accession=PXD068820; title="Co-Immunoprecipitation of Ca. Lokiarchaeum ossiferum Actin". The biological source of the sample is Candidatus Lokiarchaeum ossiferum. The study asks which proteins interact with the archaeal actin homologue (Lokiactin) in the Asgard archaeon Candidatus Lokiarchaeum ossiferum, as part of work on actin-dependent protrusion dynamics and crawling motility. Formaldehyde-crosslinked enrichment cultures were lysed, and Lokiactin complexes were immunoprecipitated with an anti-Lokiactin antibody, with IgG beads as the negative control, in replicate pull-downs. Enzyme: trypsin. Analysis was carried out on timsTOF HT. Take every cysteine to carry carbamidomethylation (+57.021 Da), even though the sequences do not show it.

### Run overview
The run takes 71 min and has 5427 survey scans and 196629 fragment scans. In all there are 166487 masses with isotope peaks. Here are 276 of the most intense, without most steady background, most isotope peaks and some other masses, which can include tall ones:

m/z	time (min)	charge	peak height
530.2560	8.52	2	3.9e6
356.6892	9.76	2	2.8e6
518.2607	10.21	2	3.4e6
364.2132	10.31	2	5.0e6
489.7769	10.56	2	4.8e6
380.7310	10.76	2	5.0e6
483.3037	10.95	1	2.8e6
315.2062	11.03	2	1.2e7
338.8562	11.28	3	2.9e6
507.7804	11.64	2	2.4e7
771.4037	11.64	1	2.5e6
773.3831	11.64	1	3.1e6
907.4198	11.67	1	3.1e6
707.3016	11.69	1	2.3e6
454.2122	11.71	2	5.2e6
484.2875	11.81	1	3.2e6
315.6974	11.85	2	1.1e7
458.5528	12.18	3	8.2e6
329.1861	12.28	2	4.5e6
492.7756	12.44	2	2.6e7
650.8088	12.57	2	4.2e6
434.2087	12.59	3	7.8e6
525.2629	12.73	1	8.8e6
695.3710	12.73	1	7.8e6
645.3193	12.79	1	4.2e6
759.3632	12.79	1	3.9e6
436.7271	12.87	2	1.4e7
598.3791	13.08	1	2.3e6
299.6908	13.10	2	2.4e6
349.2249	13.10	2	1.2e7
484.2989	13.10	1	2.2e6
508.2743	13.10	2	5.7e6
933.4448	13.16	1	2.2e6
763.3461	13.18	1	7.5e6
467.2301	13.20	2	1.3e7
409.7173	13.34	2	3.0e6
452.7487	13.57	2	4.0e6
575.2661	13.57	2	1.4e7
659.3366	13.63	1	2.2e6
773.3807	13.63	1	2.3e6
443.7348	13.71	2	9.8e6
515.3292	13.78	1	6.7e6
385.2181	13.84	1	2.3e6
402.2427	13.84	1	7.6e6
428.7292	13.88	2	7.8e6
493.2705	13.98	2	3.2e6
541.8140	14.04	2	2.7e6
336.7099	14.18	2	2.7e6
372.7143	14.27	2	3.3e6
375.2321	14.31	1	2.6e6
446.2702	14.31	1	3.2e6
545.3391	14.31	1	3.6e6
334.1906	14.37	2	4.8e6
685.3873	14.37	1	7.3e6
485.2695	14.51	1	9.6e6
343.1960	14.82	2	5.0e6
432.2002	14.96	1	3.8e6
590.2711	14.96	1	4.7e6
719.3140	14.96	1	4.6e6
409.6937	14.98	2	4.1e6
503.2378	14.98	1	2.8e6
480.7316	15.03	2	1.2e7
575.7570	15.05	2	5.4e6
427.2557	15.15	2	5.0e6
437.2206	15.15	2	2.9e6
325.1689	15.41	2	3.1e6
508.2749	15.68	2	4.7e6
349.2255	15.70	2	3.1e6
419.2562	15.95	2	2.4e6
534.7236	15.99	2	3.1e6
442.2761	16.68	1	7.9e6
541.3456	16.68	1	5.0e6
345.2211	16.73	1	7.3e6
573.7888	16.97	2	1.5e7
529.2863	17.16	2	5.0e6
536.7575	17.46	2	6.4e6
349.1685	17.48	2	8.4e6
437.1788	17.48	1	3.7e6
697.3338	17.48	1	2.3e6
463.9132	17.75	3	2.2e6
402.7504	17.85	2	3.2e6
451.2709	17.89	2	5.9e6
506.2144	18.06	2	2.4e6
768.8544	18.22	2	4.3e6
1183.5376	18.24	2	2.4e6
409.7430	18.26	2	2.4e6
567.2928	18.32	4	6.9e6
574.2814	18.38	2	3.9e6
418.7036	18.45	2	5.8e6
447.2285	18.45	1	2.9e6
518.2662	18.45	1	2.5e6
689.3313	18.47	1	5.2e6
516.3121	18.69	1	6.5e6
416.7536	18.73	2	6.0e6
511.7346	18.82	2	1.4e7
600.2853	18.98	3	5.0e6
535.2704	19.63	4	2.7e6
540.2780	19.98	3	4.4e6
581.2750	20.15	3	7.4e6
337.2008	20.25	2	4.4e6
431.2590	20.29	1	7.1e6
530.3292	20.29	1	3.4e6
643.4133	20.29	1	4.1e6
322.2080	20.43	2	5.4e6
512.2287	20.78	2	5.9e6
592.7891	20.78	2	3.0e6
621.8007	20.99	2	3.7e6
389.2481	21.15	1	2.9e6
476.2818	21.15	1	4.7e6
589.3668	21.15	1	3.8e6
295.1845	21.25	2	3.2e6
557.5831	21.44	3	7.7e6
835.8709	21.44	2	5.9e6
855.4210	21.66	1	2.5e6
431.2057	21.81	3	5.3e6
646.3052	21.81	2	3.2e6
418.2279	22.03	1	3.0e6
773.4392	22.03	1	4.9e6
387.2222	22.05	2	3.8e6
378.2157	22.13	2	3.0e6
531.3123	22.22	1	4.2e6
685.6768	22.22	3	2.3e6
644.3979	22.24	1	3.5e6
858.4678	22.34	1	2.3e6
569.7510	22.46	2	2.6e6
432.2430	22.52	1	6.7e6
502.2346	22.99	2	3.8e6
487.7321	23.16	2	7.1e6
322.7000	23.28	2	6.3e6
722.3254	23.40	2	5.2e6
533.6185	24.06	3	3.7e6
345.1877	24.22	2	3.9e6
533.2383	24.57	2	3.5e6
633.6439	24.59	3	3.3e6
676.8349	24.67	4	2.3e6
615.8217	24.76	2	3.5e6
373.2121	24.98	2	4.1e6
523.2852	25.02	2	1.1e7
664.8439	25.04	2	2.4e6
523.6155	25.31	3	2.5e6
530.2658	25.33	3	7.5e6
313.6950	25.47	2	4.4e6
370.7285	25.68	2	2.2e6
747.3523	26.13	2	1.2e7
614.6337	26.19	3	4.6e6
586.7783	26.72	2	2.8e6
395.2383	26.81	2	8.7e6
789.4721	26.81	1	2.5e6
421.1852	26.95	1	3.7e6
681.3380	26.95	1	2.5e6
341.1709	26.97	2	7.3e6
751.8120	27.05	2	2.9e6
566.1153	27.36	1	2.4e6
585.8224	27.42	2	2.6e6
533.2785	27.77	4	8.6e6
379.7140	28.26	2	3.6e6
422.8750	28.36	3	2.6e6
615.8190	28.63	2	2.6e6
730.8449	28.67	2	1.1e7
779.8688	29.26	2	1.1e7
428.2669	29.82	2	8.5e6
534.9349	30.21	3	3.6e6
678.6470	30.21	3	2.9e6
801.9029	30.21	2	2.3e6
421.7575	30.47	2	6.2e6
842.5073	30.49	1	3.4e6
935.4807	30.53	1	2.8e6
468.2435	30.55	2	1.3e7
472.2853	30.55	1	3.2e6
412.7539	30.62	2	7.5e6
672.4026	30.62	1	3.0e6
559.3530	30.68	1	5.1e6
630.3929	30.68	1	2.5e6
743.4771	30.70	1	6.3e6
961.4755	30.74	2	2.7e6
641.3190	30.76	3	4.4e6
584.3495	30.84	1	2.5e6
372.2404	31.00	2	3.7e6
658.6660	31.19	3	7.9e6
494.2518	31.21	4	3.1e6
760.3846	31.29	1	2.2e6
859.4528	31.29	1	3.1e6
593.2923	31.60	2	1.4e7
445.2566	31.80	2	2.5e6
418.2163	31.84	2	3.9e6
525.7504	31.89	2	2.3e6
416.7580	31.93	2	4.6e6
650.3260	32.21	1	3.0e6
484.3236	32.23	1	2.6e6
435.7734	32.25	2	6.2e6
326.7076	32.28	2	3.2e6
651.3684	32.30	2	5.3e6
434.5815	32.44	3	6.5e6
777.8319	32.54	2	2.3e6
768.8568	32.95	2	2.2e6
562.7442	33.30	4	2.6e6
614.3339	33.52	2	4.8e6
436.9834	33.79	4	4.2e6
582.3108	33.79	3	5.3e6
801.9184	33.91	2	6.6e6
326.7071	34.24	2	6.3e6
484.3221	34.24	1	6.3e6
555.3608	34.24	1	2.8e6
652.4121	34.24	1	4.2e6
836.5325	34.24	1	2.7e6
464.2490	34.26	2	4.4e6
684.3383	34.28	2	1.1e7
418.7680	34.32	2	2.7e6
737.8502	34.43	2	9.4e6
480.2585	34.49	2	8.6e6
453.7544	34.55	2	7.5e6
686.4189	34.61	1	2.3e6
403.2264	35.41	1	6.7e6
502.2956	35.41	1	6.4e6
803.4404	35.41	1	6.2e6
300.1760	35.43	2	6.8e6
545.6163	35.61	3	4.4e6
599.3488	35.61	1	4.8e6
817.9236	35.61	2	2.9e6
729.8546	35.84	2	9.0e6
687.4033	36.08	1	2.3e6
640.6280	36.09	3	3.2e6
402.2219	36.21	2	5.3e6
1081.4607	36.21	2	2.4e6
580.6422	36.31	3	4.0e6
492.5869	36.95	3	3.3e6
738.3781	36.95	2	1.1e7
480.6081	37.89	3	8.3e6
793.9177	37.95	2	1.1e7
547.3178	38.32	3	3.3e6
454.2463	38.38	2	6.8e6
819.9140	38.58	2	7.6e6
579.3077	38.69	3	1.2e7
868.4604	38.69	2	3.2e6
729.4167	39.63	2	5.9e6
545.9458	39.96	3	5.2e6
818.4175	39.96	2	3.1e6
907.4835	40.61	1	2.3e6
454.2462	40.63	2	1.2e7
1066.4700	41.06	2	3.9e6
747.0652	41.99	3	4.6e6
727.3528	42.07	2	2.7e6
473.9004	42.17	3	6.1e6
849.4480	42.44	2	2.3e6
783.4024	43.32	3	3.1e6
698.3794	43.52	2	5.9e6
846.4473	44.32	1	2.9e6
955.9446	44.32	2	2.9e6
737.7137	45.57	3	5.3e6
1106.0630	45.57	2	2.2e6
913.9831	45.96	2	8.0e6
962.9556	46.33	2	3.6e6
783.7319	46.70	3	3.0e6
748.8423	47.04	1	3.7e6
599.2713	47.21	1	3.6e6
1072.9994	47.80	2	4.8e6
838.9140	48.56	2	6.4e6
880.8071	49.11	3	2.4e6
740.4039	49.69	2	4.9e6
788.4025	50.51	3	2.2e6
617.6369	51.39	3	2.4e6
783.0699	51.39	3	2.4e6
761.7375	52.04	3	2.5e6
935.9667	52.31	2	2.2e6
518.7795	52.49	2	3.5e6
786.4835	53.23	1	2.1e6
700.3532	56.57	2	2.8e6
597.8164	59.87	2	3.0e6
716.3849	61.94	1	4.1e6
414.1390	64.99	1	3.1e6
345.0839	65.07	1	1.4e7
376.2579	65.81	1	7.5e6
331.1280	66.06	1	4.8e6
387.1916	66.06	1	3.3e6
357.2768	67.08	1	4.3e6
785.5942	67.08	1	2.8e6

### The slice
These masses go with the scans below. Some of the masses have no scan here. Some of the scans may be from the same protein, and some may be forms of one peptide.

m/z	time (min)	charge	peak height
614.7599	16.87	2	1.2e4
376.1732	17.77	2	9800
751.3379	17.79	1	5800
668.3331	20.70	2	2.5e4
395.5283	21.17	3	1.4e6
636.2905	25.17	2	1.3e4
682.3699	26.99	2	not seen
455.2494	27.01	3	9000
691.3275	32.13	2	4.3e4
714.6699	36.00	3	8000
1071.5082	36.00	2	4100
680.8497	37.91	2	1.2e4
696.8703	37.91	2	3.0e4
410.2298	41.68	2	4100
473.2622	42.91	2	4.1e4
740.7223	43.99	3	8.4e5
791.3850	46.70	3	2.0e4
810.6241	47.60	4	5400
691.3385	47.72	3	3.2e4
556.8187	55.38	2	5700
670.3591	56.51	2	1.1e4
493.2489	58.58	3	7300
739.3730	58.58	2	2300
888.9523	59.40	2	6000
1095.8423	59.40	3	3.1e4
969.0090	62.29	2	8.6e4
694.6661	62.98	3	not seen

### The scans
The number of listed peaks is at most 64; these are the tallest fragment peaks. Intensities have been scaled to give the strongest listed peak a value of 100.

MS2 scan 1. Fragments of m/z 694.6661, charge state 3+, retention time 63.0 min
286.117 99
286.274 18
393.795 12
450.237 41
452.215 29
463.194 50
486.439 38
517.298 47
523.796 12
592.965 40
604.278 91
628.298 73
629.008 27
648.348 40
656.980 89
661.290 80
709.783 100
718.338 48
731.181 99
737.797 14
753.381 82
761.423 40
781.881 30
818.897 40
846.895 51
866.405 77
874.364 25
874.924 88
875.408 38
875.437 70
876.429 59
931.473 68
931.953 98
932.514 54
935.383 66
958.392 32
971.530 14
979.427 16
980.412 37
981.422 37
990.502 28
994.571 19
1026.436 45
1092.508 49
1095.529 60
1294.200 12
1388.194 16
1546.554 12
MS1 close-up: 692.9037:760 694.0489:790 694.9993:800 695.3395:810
Annotation:
  517.298 y4
  648.348 y5 +M
  761.423 y6 +I
  990.502 y8 +DN
  753.381 y12++
  781.881 y13++ +G
  874.924 y15++ +GE
  931.473 y16++ +L
  979.427 b9
  1092.508 b10 +I
  604.278 b11++ +D
  661.290 b12++ +N
  866.405 y15-NH3++
Candidate: GYLGEGRDMIDNIMEQLK
Match probability: 99%
Source protein: Tubulin-like protein CetZ (NEF87_000709, A0ABY6HLN9)

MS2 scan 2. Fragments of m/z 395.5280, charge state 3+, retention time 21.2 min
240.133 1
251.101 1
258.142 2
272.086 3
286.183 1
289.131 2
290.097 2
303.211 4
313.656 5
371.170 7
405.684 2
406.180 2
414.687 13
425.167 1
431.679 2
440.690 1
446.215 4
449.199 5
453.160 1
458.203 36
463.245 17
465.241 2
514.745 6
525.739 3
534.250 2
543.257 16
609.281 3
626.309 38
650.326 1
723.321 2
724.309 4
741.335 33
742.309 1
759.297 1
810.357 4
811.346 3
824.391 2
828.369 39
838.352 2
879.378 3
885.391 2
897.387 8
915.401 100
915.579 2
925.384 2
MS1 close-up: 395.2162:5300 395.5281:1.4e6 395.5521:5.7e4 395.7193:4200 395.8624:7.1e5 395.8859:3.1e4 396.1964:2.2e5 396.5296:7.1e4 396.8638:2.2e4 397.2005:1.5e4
Annotation: -
Candidate: unidentified

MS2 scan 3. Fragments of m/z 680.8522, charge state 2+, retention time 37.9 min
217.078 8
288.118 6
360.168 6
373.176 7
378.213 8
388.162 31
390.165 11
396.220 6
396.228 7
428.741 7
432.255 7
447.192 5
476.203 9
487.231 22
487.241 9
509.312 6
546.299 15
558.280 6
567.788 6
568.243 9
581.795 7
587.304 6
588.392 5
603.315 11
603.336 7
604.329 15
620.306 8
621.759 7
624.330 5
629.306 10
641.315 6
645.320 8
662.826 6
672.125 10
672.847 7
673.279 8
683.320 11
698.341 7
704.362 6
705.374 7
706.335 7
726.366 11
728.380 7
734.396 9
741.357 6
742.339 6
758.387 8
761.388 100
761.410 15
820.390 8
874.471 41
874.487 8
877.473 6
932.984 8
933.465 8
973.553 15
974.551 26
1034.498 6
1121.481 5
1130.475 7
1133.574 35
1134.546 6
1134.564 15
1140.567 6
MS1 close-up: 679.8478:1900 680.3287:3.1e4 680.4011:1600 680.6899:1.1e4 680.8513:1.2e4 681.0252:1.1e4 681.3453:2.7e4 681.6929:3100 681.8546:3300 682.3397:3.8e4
Annotation:
  432.255 y4
  546.299 y5 +N
  603.315 y6 +G
  704.362 y7 +T
  761.388 y8 +G
  874.471 y9 +I
  973.553 y10 +V
  1133.574 y11 +C
  388.162 b3 +NIC
  487.231 b4 +V
  758.387 b7 +IGT
  428.741 y9-H2O++
  558.280 y11-H2O++
  741.357 b7-NH3
  360.168 a3
Candidate: NICVIGTGNLGSR
Match probability: 99%
Source protein: Gfo/Idh/MocA-like oxidoreductase N-terminal domain-containing protein (NEF87_004344, A0ABY6I026)

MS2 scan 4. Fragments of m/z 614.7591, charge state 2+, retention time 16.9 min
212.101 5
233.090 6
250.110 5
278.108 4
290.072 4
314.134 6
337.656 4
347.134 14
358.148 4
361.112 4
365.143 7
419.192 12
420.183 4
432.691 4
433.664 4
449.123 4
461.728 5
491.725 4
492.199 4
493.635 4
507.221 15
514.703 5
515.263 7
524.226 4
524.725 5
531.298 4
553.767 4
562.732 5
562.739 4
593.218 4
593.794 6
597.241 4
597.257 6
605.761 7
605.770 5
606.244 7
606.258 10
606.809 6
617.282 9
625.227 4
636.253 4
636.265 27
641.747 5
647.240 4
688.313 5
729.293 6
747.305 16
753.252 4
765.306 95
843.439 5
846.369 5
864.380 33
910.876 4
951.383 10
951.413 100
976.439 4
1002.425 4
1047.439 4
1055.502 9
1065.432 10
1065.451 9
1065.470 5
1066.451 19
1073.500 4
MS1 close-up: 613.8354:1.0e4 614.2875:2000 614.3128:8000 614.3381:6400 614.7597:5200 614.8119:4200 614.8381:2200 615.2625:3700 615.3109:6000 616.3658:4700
Annotation:
  507.221 y4
  636.265 y5 +E
  765.306 y6 +E
  864.380 y7 +V
  432.691 y7++
  951.413 y8 +S
  1065.451 y9 +N
  365.143 b3 +YNS
  747.305 y6-H2O
  846.369 y7-H2O
  1047.439 y9-H2O
  524.226 y9-H2O++
  347.134 b3-H2O
  605.761 precursor-H2O++
  606.244 precursor-NH3++
  524.725 y9-H2O++ iso1
Candidate: YNSVEECEAK
Match probability: 99%
Source protein: Gfo/Idh/MocA-like oxidoreductase N-terminal domain-containing protein (NEF87_004344, A0ABY6I026)

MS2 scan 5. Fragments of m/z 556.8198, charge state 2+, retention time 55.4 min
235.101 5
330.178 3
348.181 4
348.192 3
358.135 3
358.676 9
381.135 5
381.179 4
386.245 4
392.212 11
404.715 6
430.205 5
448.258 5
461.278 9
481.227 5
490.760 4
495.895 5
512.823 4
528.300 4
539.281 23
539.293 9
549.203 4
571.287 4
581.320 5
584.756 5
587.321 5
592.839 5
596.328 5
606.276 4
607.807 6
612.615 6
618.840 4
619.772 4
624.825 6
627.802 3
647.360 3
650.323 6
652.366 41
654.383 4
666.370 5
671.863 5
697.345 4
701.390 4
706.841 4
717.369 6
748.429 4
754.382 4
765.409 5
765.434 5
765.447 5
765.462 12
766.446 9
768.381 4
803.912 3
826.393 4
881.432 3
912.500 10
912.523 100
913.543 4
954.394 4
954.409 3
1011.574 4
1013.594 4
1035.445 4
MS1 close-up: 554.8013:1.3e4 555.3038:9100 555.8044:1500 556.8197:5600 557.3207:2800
Annotation:
  392.212 y4
  539.281 y5 +F
  652.366 y6 +I
  765.447 y7 +L
  912.523 y8 +F
  1011.574 y9 +V
  348.192 b3 +TVF
  461.278 b4 +L
  748.429 y7-NH3
  330.178 b3-H2O
Candidate: TVFLIFSTGK
Match probability: 99%
Source protein: a variant or close relative of TATA-box-binding protein (tbp, A0ABY6HRB7)

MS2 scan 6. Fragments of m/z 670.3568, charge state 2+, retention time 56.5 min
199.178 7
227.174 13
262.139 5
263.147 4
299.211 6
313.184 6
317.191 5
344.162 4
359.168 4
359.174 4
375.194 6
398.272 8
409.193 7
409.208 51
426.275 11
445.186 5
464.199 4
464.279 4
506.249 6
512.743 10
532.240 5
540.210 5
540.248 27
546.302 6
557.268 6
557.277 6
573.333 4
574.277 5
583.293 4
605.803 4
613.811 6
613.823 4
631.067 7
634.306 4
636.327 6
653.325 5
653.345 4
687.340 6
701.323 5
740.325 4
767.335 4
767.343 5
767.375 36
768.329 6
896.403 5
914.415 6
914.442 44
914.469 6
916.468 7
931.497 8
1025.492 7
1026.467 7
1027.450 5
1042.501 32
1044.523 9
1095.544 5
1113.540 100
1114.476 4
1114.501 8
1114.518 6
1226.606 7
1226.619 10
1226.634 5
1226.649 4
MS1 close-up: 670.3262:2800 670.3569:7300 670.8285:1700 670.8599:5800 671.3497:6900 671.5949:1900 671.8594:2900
Annotation:
  262.139 y2 +DK
  409.208 y3 +F
  540.248 y4 +M
  653.325 y5 +L
  767.375 y6 +N
  914.442 y7 +F
  1042.501 y8 +Q
  1113.540 y9 +A
  557.277 y9++
  1226.619 y10 +L
  613.811 y10++
  227.174 b2 +IL
  426.275 b4 +AQ
  573.333 b5 +F
  931.497 b8 +NLM
  512.743 y8-H2O++
  1095.544 y9-H2O
  914.469 b8-NH3
  199.178 a2
  398.272 a4
  313.184 LAQ internal
  359.174 NLM internal
Candidate: ILAQFNLMFDK
Match probability: 99%
Source protein: Tubulin-like protein CetZ (NEF87_000709, A0ABY6HLN9)

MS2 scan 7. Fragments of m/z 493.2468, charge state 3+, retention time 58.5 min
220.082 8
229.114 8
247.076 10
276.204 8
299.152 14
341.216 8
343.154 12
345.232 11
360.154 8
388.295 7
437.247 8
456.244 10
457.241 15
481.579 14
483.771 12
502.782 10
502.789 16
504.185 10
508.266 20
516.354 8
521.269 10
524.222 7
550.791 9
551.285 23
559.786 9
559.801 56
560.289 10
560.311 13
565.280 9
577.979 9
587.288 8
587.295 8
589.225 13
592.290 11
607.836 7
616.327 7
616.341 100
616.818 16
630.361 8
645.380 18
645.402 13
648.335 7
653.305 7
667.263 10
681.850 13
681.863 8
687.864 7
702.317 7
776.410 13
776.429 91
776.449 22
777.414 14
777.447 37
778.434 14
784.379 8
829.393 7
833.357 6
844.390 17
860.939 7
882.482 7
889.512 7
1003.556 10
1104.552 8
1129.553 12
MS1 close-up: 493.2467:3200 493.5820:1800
Annotation:
  388.295 y3 +LKK
  516.354 y4 +Q
  645.402 y5 +E
  776.429 y6 +M
  889.512 y7 +I
  1003.556 y8 +N
  559.801 y9++ +D
  616.341 y10++ +I
  681.863 y11++ +M
  247.076 b2 +DM
  360.154 b3 +I
  589.225 b5 +DN
  702.317 b6 +I
  833.357 b7 +M
  550.791 y9-H2O++
  551.285 y9-NH3++
  607.836 y10-NH3++
  456.244 IDNI internal
Candidate: DMIDNIMEQLKK
Match probability: 99%
Source protein: Tubulin-like protein CetZ (NEF87_000709, A0ABY6HLN9)

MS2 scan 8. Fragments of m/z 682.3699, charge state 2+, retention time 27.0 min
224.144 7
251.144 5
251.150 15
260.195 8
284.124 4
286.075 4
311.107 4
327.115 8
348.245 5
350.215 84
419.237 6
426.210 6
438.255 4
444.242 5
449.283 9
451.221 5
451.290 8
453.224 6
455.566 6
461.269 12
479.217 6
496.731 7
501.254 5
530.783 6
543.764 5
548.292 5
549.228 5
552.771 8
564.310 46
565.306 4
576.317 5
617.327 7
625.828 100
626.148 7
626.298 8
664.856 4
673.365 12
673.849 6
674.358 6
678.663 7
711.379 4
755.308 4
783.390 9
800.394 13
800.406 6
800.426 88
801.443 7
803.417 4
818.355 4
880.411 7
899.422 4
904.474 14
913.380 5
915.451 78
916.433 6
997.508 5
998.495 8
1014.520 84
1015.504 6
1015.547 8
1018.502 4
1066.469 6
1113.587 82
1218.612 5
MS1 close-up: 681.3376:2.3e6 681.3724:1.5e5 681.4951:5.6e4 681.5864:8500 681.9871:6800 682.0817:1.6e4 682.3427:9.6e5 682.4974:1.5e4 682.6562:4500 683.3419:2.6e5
Annotation:
  260.195 y2 +LK
  461.269 y4 +NS
  800.426 y7 +PNQ
  915.451 y8 +D
  1014.520 y9 +V
  1113.587 y10 +V
  625.828 y11++ +H
  251.150 b2 +IH
  350.215 b3 +V
  449.283 b4 +V
  564.310 b5 +D
  552.771 b10++
  444.242 y4-NH3
  783.390 y7-NH3
  997.508 y9-NH3
  548.292 y10-H2O++
  543.764 b10-H2O++
  673.365 precursor-H2O++
  673.849 precursor-NH3++
Candidate: IHVVDPNQNSLK
Match probability: 99%
Source protein: Gfo/Idh/MocA-like oxidoreductase N-terminal domain-containing protein (NEF87_004344, A0ABY6I026)

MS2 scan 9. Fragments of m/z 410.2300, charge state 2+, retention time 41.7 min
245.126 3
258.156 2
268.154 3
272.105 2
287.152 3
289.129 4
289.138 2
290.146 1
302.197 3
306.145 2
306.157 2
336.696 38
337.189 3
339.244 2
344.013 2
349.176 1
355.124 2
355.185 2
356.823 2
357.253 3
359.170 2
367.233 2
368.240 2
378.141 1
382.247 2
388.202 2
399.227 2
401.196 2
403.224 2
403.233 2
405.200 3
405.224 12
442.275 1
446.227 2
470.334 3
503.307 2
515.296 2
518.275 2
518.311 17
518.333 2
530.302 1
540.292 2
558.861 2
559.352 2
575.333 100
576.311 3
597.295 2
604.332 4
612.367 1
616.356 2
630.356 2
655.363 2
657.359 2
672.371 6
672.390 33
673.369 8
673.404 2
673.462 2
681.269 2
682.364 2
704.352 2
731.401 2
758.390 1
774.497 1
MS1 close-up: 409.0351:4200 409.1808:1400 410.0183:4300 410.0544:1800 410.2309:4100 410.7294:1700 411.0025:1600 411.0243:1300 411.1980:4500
Annotation:
  306.157 y2 +MR
  405.224 y3 +V
  518.311 y4 +L
  575.333 y5 +G
  672.390 y6 +P
  336.696 y6++
  245.126 b2 +FP
  289.129 y2-NH3
  388.202 y3-NH3
  655.363 y6-NH3
  367.233 PGLV internal
Candidate: FPGLVMR
Match probability: 99%
Source protein: TATA-box-binding protein (tbp, A0ABY6HRB7)

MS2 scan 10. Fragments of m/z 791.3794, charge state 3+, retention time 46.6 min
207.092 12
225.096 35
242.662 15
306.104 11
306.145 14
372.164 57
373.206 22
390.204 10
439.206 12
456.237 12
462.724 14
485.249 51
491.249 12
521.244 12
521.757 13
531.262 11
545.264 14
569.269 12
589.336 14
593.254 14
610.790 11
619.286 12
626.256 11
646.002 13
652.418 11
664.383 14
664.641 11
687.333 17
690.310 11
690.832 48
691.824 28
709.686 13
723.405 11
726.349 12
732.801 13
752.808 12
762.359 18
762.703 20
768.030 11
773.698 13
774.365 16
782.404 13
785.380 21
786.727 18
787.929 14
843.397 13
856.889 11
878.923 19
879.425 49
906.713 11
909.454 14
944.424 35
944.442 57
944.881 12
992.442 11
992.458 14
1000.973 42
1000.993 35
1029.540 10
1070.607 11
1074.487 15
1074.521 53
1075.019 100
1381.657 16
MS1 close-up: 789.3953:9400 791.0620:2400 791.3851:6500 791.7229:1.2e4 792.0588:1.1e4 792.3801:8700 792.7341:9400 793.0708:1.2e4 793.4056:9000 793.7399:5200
Annotation:
  909.454 y7
  690.832 y12++
  726.349 y13++ +A
  843.397 y15++ +SF
  878.923 y16++ +A
  944.442 y17++ +M
  1000.973 y18++ +L
  1074.521 y19++ +F
  225.096 b2 +SH
  372.164 b3 +F
  485.249 b4 +L
  687.333 b6 +MA
  774.365 b7 +S
  992.458 b9 +FA
  545.264 b10++ +P
  610.790 b11++ +M
  785.380 precursor-H2O+++
  306.145 ASF internal
  1075.019 y19++ iso1
Candidate: SHFLMASFAPMATAEDRQYAK
Match probability: 99%
Source protein: Tubulin-like protein CetZ (NEF87_000709, A0ABY6HLN9)

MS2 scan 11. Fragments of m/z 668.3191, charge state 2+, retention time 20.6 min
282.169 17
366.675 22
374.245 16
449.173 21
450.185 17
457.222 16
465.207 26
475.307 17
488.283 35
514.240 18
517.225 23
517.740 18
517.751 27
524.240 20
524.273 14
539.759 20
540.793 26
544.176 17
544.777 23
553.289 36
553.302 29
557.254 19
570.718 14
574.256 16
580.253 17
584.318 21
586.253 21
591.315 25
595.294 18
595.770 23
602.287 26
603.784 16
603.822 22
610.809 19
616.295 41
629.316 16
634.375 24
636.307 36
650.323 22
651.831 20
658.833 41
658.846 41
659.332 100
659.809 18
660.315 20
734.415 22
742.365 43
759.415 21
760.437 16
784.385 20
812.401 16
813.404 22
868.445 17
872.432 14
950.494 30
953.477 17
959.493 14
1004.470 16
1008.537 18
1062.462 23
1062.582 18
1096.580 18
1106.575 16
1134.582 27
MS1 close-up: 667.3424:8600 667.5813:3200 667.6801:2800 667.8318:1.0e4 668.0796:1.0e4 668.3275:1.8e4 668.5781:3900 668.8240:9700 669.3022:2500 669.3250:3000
Annotation:
  374.245 y3 +VQK
  488.283 y4 +N
  759.415 y6 +RD
  553.289 y10++
  610.809 y11++ +D
  449.173 b4
  544.777 y10-NH3++
  602.287 y11-NH3++
  586.253 b11-H2O++
  659.809 precursor-NH3++
  660.315 precursor-NH3++ iso1
Candidate: DDFAGARDNVQK
Match probability: 98%
Source protein: Tubulin-like protein CetZ (NEF87_000709, A0ABY6HLN9)

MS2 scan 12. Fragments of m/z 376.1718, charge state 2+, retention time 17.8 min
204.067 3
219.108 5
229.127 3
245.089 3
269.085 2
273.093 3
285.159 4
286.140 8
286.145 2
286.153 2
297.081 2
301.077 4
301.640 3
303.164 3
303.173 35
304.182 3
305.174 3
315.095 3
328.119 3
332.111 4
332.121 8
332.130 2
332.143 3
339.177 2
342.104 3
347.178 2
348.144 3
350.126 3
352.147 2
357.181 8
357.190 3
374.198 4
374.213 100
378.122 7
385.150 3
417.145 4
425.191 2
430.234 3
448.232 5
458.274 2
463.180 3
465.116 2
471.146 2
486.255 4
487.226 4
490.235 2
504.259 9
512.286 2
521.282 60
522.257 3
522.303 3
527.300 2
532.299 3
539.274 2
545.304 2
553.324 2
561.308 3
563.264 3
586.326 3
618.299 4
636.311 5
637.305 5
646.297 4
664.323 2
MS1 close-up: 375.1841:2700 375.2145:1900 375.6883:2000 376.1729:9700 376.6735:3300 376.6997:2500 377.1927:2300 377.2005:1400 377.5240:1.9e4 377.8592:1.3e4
Annotation:
  303.173 y3 +GAR
  374.213 y4 +A
  521.282 y5 +F
  636.311 y6 +D
  378.122 b3 +DDF
  229.127 y2-NH3
  286.153 y3-NH3
  357.190 y4-NH3
  504.259 y5-NH3
  618.299 y6-H2O
Candidate: DDFAGAR
Match probability: 95%
Source protein: Tubulin-like protein CetZ (NEF87_000709, A0ABY6HLN9)

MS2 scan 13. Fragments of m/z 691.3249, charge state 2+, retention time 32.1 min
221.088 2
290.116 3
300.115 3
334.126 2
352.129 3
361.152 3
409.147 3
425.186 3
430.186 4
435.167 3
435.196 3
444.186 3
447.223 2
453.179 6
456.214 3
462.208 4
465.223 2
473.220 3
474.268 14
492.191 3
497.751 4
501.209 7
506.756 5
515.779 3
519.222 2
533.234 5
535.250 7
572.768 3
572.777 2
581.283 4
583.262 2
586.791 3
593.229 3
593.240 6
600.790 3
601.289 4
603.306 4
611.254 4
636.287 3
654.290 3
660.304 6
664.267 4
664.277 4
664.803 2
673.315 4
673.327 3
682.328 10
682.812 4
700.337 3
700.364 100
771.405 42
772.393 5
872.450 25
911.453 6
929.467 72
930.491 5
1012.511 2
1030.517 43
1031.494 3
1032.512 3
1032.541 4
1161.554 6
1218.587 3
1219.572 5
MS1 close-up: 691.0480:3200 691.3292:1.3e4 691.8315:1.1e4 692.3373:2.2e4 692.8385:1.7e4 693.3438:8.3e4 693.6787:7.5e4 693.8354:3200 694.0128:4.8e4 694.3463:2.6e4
Annotation:
  474.268 y4
  603.306 y5 +E
  700.364 y6 +P
  771.405 y7 +A
  872.450 y8 +T
  929.467 y9 +G
  1030.517 y10 +T
  1161.554 y11 +M
  581.283 y11++
  1218.587 y12 +G
  221.088 b2 +YG
  352.129 b3 +M
  453.179 b4 +T
  611.254 b6 +GT
  911.453 y9-H2O
  1012.511 y10-H2O
  506.756 y10-H2O++
  572.768 y11-NH3++
  600.790 y12-H2O++
  601.289 y12-NH3++
  334.126 b3-H2O
  435.167 b4-H2O
  492.191 b5-H2O
  593.240 b6-H2O
  664.277 b7-H2O
  425.186 a4
  682.328 precursor-H2O++
  682.812 precursor-NH3++
  290.116 GMT internal
Candidate: YGMTGTAPEGLER
Match probability: 99%
Source protein: Tubulin-like protein CetZ (NEF87_000709, A0ABY6HLN9)

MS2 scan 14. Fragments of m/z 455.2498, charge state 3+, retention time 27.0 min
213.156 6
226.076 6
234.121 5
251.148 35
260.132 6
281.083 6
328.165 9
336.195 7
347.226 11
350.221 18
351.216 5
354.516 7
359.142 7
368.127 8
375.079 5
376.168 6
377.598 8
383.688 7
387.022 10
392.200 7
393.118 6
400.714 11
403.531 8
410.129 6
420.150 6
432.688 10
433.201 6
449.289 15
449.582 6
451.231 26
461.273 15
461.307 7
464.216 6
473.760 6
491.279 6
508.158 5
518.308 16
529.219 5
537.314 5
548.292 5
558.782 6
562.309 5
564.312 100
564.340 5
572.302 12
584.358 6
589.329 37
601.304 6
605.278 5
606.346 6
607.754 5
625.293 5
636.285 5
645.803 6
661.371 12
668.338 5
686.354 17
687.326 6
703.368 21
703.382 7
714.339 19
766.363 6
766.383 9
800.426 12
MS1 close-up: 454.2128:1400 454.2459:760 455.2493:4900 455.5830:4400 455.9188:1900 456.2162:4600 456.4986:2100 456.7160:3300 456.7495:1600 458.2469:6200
Same neutral mass as scan 8, at another charge and at about the same time. Shared peaks include scan 8's b2, b3, b4, b5, y4 and y7.
Annotation:
  347.226 y3 +SLK
  461.273 y4 +N
  589.329 y5 +Q
  703.368 y6 +N
  800.426 y7 +P
  400.714 y7++
  251.148 b2 +IH
  350.221 b3 +V
  449.289 b4 +V
  564.312 b5 +D
  661.371 b6 +P
  572.302 y5-NH3
  686.354 y6-NH3
  392.200 y7-NH3++
  548.292 y10-H2O++
  449.582 precursor-NH3+++
  451.231 HVVD internal
Candidate: IHVVDPNQNSLK
Match probability: 99%
Source protein: Gfo/Idh/MocA-like oxidoreductase N-terminal domain-containing protein (NEF87_004344, A0ABY6I026)

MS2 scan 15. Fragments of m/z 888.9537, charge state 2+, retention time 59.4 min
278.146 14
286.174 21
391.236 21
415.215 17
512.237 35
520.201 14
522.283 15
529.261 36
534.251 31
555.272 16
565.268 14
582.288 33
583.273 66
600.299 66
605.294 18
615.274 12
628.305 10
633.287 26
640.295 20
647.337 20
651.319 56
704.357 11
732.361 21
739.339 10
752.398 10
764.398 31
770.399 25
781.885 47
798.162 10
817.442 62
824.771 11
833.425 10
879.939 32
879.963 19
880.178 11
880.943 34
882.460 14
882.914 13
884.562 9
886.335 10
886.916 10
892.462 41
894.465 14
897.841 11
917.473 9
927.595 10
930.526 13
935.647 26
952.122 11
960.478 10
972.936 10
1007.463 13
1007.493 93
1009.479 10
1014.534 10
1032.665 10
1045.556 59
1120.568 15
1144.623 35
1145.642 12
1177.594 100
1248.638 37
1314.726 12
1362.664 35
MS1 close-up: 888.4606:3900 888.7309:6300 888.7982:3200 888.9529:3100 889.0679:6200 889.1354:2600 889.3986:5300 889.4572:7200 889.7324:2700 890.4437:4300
Annotation:
  391.236 y3 +LMK
  522.283 y4 +M
  651.319 y5 +E
  764.398 y6 +I
  892.462 y7 +Q
  1007.493 y8 +D
  1120.568 y9 +L
  1177.594 y10 +G
  1248.638 y11 +A
  1362.664 y12 +N
  781.885 y14++ +AE
  286.174 b3 +TLA
  415.215 b4 +E
  529.261 b5 +N
  600.299 b6 +A
  770.399 b8 +GL
  512.237 b5-NH3
  582.288 b6-H2O
  583.273 b6-NH3
  640.295 b7-NH3
  752.398 b8-H2O
  879.939 precursor-H2O++
Candidate: TLAENAGLDQIEMLMK
Match probability: 99%
Source protein: Thermosome subunit alpha (NEF87_003649, A0ABY6HV21)

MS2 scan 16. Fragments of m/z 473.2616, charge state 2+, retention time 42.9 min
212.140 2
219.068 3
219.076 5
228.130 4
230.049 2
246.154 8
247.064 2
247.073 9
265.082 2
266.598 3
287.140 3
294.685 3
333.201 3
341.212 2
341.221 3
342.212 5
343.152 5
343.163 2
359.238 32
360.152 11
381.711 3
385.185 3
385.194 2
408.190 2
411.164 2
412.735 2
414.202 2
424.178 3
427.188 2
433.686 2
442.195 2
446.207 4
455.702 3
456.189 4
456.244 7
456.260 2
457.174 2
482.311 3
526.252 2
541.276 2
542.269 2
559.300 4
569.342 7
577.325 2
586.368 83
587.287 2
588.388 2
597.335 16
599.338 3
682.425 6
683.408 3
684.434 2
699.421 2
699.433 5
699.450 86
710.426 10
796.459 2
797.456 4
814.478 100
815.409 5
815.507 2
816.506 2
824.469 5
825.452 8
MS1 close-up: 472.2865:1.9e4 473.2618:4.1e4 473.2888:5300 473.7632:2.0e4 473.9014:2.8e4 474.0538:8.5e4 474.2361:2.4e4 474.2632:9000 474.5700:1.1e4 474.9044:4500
Annotation:
  246.154 y2 +AR
  359.238 y3 +I
  586.368 y5 +NI
  699.450 y6 +L
  814.478 y7 +D
  247.073 b2 +MD
  360.152 b3 +L
  587.287 b5 +NI
  342.212 y3-NH3
  569.342 y5-NH3
  682.425 y6-NH3
  796.459 y7-H2O
  797.456 y7-NH3
  456.189 b4-H2O
  457.174 b4-NH3
  219.076 a2
  456.244 DLNI internal
Candidate: MDLNIIAR
Match probability: 99%
Source protein: TATA-box-binding protein (tbp, A0ABY6HRB7)

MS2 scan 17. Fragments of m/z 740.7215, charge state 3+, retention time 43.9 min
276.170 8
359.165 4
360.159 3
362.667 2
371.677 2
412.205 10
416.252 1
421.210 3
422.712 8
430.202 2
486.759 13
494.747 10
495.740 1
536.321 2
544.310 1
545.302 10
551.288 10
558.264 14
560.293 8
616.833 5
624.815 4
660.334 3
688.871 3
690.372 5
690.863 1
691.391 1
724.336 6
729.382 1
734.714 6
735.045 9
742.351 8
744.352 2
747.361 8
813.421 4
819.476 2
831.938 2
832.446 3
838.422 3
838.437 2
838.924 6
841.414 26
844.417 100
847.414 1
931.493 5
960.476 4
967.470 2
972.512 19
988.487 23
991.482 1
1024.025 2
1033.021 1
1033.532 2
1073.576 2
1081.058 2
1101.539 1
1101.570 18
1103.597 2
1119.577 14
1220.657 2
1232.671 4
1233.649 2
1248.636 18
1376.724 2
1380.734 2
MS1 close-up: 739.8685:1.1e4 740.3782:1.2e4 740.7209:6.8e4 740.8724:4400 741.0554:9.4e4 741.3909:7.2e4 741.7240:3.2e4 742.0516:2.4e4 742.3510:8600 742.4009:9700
Annotation: -
Candidate: no peptide assigned

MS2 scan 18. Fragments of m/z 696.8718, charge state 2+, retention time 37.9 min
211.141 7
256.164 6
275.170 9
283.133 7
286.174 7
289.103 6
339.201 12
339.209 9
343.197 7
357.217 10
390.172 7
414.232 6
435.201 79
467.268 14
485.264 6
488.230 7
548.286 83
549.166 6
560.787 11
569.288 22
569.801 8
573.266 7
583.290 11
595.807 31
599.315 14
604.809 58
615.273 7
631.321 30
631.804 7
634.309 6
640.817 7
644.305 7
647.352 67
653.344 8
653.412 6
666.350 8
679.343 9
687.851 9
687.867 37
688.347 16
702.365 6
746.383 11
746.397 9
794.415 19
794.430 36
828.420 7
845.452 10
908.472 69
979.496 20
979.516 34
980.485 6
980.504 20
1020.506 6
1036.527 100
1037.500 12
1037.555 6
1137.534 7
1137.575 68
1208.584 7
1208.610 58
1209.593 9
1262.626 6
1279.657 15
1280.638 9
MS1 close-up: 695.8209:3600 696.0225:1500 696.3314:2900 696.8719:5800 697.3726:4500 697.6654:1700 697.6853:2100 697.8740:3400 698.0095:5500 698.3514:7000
Annotation:
  275.170 y2 +QK
  435.201 y3 +C
  548.286 y4 +I
  647.352 y5 +V
  794.430 y6 +F
  908.472 y7 +N
  979.496 y8 +A
  1036.527 y9 +G
  1137.575 y10 +T
  569.288 y10++
  1208.610 y11 +A
  604.809 y11++
  1279.657 y12 +A
  256.164 b3 +IAA
  357.217 b4 +T
  414.232 b5 +G
  485.264 b6 +A
  599.315 b7 +N
  746.383 b8 +F
  845.452 b9 +V
  560.787 y10-NH3++
  595.807 y11-H2O++
  1262.626 y12-NH3
  631.321 y12-H2O++
  631.804 y12-NH3++
  339.201 b4-H2O
  467.268 b6-H2O
  828.420 b9-NH3
  687.867 precursor-H2O++
  688.347 precursor-NH3++
  980.504 y8 iso1
Candidate: IAATGANFVICQK
Match probability: 99%
Source protein: Thermosome subunit alpha (NEF87_003649, A0ABY6HV21)

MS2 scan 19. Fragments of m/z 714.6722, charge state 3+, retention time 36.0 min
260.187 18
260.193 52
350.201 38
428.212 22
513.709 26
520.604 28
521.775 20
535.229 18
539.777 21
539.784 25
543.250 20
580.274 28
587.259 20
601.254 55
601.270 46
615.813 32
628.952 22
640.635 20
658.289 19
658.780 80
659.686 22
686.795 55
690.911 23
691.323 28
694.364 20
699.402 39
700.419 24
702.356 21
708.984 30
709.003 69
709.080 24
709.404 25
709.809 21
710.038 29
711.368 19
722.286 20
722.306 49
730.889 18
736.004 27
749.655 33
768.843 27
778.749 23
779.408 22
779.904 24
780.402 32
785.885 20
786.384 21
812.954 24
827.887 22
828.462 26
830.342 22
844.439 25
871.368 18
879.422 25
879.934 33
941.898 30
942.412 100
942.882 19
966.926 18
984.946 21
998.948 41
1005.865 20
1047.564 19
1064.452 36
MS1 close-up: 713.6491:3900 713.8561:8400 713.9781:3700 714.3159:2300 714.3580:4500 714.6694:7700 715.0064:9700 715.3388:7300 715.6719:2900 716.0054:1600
Annotation:
  260.193 y2 +IK
  699.402 y7
  350.201 y7++
  539.784 y11++
  879.422 y17++
  722.286 b6
  1064.452 b9 +NLD
  601.254 b10++ +H
  658.289 b11++ +N
  686.795 b12++ +G
  722.306 b13++ +A
  941.898 b18++
  702.356 y14-NH3++
  709.003 precursor-NH3+++
Candidate: [Gln->pyro-Glu]-QICAEHNLDHNGAPIGGDIK
Match probability: 90%
Source protein: Tubulin-like protein CetZ (NEF87_000709, A0ABY6HLN9)

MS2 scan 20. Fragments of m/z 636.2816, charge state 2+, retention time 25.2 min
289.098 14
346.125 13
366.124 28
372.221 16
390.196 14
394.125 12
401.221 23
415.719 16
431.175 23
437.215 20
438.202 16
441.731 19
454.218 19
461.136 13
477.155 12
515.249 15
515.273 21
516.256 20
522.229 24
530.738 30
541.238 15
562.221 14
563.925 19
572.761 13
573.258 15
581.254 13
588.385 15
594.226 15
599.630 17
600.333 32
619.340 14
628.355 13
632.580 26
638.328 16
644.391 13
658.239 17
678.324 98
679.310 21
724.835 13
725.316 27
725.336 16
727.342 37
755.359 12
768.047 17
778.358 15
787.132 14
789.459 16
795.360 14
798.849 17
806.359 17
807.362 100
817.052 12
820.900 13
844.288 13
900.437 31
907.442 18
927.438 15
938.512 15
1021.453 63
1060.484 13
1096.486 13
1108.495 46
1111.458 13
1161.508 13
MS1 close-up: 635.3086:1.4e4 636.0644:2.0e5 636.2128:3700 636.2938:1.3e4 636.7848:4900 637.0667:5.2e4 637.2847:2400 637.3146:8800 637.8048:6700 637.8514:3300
Annotation:
  401.221 y3 +PER
  515.249 y4 +N
  678.324 y5 +Y
  807.362 y6 +E
  1021.453 y8 +DV
  1108.495 y9 +S
  366.124 b3 +YSD
  431.175 SDVE internal
Candidate: YSDVEYNPER
Match probability: 99%
Source protein: TATA-box-binding protein (tbp, A0ABY6HRB7)

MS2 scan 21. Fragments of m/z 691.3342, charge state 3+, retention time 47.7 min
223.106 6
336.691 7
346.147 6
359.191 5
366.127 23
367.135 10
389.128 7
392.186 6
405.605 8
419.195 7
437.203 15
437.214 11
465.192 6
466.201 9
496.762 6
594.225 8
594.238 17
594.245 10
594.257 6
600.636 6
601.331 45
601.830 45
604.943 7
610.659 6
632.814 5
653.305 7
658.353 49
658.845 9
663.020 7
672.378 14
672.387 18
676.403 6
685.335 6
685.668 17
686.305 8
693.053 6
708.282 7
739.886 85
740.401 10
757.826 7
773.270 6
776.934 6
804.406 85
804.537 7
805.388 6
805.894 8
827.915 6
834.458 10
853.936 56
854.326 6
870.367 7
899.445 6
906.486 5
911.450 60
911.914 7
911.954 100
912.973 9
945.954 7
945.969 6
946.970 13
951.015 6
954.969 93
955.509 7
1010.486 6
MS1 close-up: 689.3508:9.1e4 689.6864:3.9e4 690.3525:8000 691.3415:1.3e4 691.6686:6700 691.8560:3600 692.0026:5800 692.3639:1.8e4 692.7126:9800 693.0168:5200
Annotation:
  672.387 y6
  336.691 y6++
  601.331 y10++
  658.353 y11++ +N
  739.886 y12++ +Y
  804.406 y13++ +E
  853.936 y14++ +V
  911.450 y15++ +D
  954.969 y16++ +S
  366.127 b3 +YSD
  465.192 b4 +V
  594.238 b5 +E
  945.969 y16-H2O++
  854.326 b7-NH3
  223.106 a2
  437.203 a4
  685.335 precursor-H2O+++
  685.668 precursor-NH3+++
  601.830 y10++ iso1
  911.954 y15++ iso1
Candidate: YSDVEYNPERFPGLVMR
Match probability: 99%
Source protein: TATA-box-binding protein (tbp, A0ABY6HRB7)

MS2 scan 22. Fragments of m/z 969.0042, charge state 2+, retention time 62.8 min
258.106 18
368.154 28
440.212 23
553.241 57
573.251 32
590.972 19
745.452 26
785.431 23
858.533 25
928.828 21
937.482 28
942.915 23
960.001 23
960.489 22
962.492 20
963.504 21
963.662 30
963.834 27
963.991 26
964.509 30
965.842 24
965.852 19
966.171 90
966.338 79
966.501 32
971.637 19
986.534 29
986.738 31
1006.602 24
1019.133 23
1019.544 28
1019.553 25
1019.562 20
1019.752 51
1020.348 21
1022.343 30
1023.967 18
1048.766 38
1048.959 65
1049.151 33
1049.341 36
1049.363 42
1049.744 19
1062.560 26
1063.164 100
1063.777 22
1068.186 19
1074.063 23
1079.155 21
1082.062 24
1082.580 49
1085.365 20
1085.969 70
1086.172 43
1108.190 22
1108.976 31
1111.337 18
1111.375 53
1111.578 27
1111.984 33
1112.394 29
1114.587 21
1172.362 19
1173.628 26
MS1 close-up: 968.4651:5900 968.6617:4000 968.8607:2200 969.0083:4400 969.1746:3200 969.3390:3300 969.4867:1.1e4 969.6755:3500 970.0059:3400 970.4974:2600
Annotation:
  745.452 y7
  858.533 y8 +I
  258.106 b3 +EGA
  573.251 b6 +SLD
  440.212 b5-H2O
  960.001 precursor-NH3++
Candidate: EGASLDETQFISGLILDK at M+1
Match probability: 45%
Other candidates: another sequence or form, probability 55%
Source protein: Thermosome subunit alpha (NEF87_003649, A0ABY6HV21), if the peptide is right

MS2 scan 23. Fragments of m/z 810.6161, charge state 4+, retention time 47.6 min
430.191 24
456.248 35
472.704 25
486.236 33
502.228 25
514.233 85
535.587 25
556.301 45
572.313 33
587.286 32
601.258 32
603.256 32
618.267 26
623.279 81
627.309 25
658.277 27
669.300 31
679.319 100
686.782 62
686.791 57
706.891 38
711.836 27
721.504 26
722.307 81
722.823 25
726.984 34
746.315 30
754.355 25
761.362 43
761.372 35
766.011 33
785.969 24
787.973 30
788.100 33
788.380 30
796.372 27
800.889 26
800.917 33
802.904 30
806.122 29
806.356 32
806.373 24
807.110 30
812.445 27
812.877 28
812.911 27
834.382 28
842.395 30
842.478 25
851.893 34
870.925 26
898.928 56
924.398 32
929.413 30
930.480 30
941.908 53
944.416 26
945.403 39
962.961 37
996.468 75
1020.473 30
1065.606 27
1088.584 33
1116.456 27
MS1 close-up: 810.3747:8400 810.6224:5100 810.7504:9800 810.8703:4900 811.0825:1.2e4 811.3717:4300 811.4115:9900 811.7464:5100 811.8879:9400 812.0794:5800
Compared with scan 19, the neutral mass is about 1097.44 Da heavier. Shared peaks include scan 19's b10++, b11++, b12++ and b18++. Moved by the same mass, divided by the ion's charge: that scan's y7++ to 898.928 (y16++ here).
Annotation:
  944.416 y7
  472.704 y7++
  1116.456 y9 +GD
  679.319 y11++ +IK
  898.928 y16++
  962.961 y18++ +GA
  722.307 b6
  601.258 b10++
  658.277 b11++ +N
  686.791 b12++ +G
  514.233 b14+++ +AP
  941.908 b18++
  766.011 b22+++
  806.122 precursor-H2O++++
  806.356 precursor-NH3++++
  806.373 precursor-H2O++++ iso1
Candidate: [Gln->pyro-Glu]-QICAEHNLDHNGAPIGGDIKGDPDCFFMK
Match probability: 90%
Source protein: Tubulin-like protein CetZ (NEF87_000709, A0ABY6HLN9)

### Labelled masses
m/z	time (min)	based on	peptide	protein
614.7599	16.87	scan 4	YNSVEECEAK	Gfo/Idh/MocA-like oxidoreductase N-terminal domain-containing protein (A0ABY6I026)
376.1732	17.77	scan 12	DDFAGAR	Tubulin-like protein CetZ (A0ABY6HLN9)
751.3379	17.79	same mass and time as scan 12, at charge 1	DDFAGAR	Tubulin-like protein CetZ (A0ABY6HLN9)
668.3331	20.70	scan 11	DDFAGARDNVQK	Tubulin-like protein CetZ (A0ABY6HLN9)
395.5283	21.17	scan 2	unknown	-
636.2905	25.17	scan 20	YSDVEYNPER	tbp
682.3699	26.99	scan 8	IHVVDPNQNSLK	Gfo/Idh/MocA-like oxidoreductase N-terminal domain-containing protein (A0ABY6I026)
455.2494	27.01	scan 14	IHVVDPNQNSLK	Gfo/Idh/MocA-like oxidoreductase N-terminal domain-containing protein (A0ABY6I026)
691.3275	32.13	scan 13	YGMTGTAPEGLER	Tubulin-like protein CetZ (A0ABY6HLN9)
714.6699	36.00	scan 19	[Gln->pyro-Glu]-QICAEHNLDHNGAPIGGDIK	Tubulin-like protein CetZ (A0ABY6HLN9)
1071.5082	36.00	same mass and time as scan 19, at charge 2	[Gln->pyro-Glu]-QICAEHNLDHNGAPIGGDIK	Tubulin-like protein CetZ (A0ABY6HLN9)
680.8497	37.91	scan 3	NICVIGTGNLGSR	Gfo/Idh/MocA-like oxidoreductase N-terminal domain-containing protein (A0ABY6I026)
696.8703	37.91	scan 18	IAATGANFVICQK	Thermosome subunit alpha (A0ABY6HV21)
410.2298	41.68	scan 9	FPGLVMR	tbp
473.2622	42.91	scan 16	MDLNIIAR	tbp
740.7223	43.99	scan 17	unknown	-
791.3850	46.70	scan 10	SHFLMASFAPMATAEDRQYAK	Tubulin-like protein CetZ (A0ABY6HLN9)
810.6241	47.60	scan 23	[Gln->pyro-Glu]-QICAEHNLDHNGAPIGGDIKGDPDCFFMK	Tubulin-like protein CetZ (A0ABY6HLN9)
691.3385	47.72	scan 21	YSDVEYNPERFPGLVMR	tbp
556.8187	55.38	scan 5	TVFLIFSTGK	a variant or close relative of tbp
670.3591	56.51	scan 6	ILAQFNLMFDK	Tubulin-like protein CetZ (A0ABY6HLN9)
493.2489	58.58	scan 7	DMIDNIMEQLKK	Tubulin-like protein CetZ (A0ABY6HLN9)
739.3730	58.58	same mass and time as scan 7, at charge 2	DMIDNIMEQLKK	Tubulin-like protein CetZ (A0ABY6HLN9)
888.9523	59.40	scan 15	TLAENAGLDQIEMLMK	Thermosome subunit alpha (A0ABY6HV21)
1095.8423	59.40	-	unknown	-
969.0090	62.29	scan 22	EGASLDETQFISGLILDK at M+1 (only a guess)	Thermosome subunit alpha (A0ABY6HV21), if the peptide is right
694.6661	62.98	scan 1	GYLGEGRDMIDNIMEQLK	Tubulin-like protein CetZ (A0ABY6HLN9)

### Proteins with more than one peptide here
- Scans 1, 6, 7, 10, 11, 12, 13, 19 and 23: 9 peptides of Tubulin-like protein CetZ (NEF87_000709, A0ABY6HLN9). These scans cover residues 24-52, 103-121, 262-282, 348-360, 378-388 and 403-414 of its 424 residues.
- Scans 3, 4, 8 and 14: 3 peptides of Gfo/Idh/MocA-like oxidoreductase N-terminal domain-containing protein (NEF87_004344, A0ABY6I026). These scans cover residues 4-16, 30-41 and 47-56 of its 325 residues.
- Scans 5, 9, 16, 20 and 21: 5 peptides of TATA-box-binding protein (tbp, A0ABY6HRB7) or of its close relatives.
- Scans 15 and 18: 2 peptides of Thermosome subunit alpha (NEF87_003649, A0ABY6HV21). These scans cover residues 283-295 and 450-465 of its 561 residues. Scan 22 may belong here too.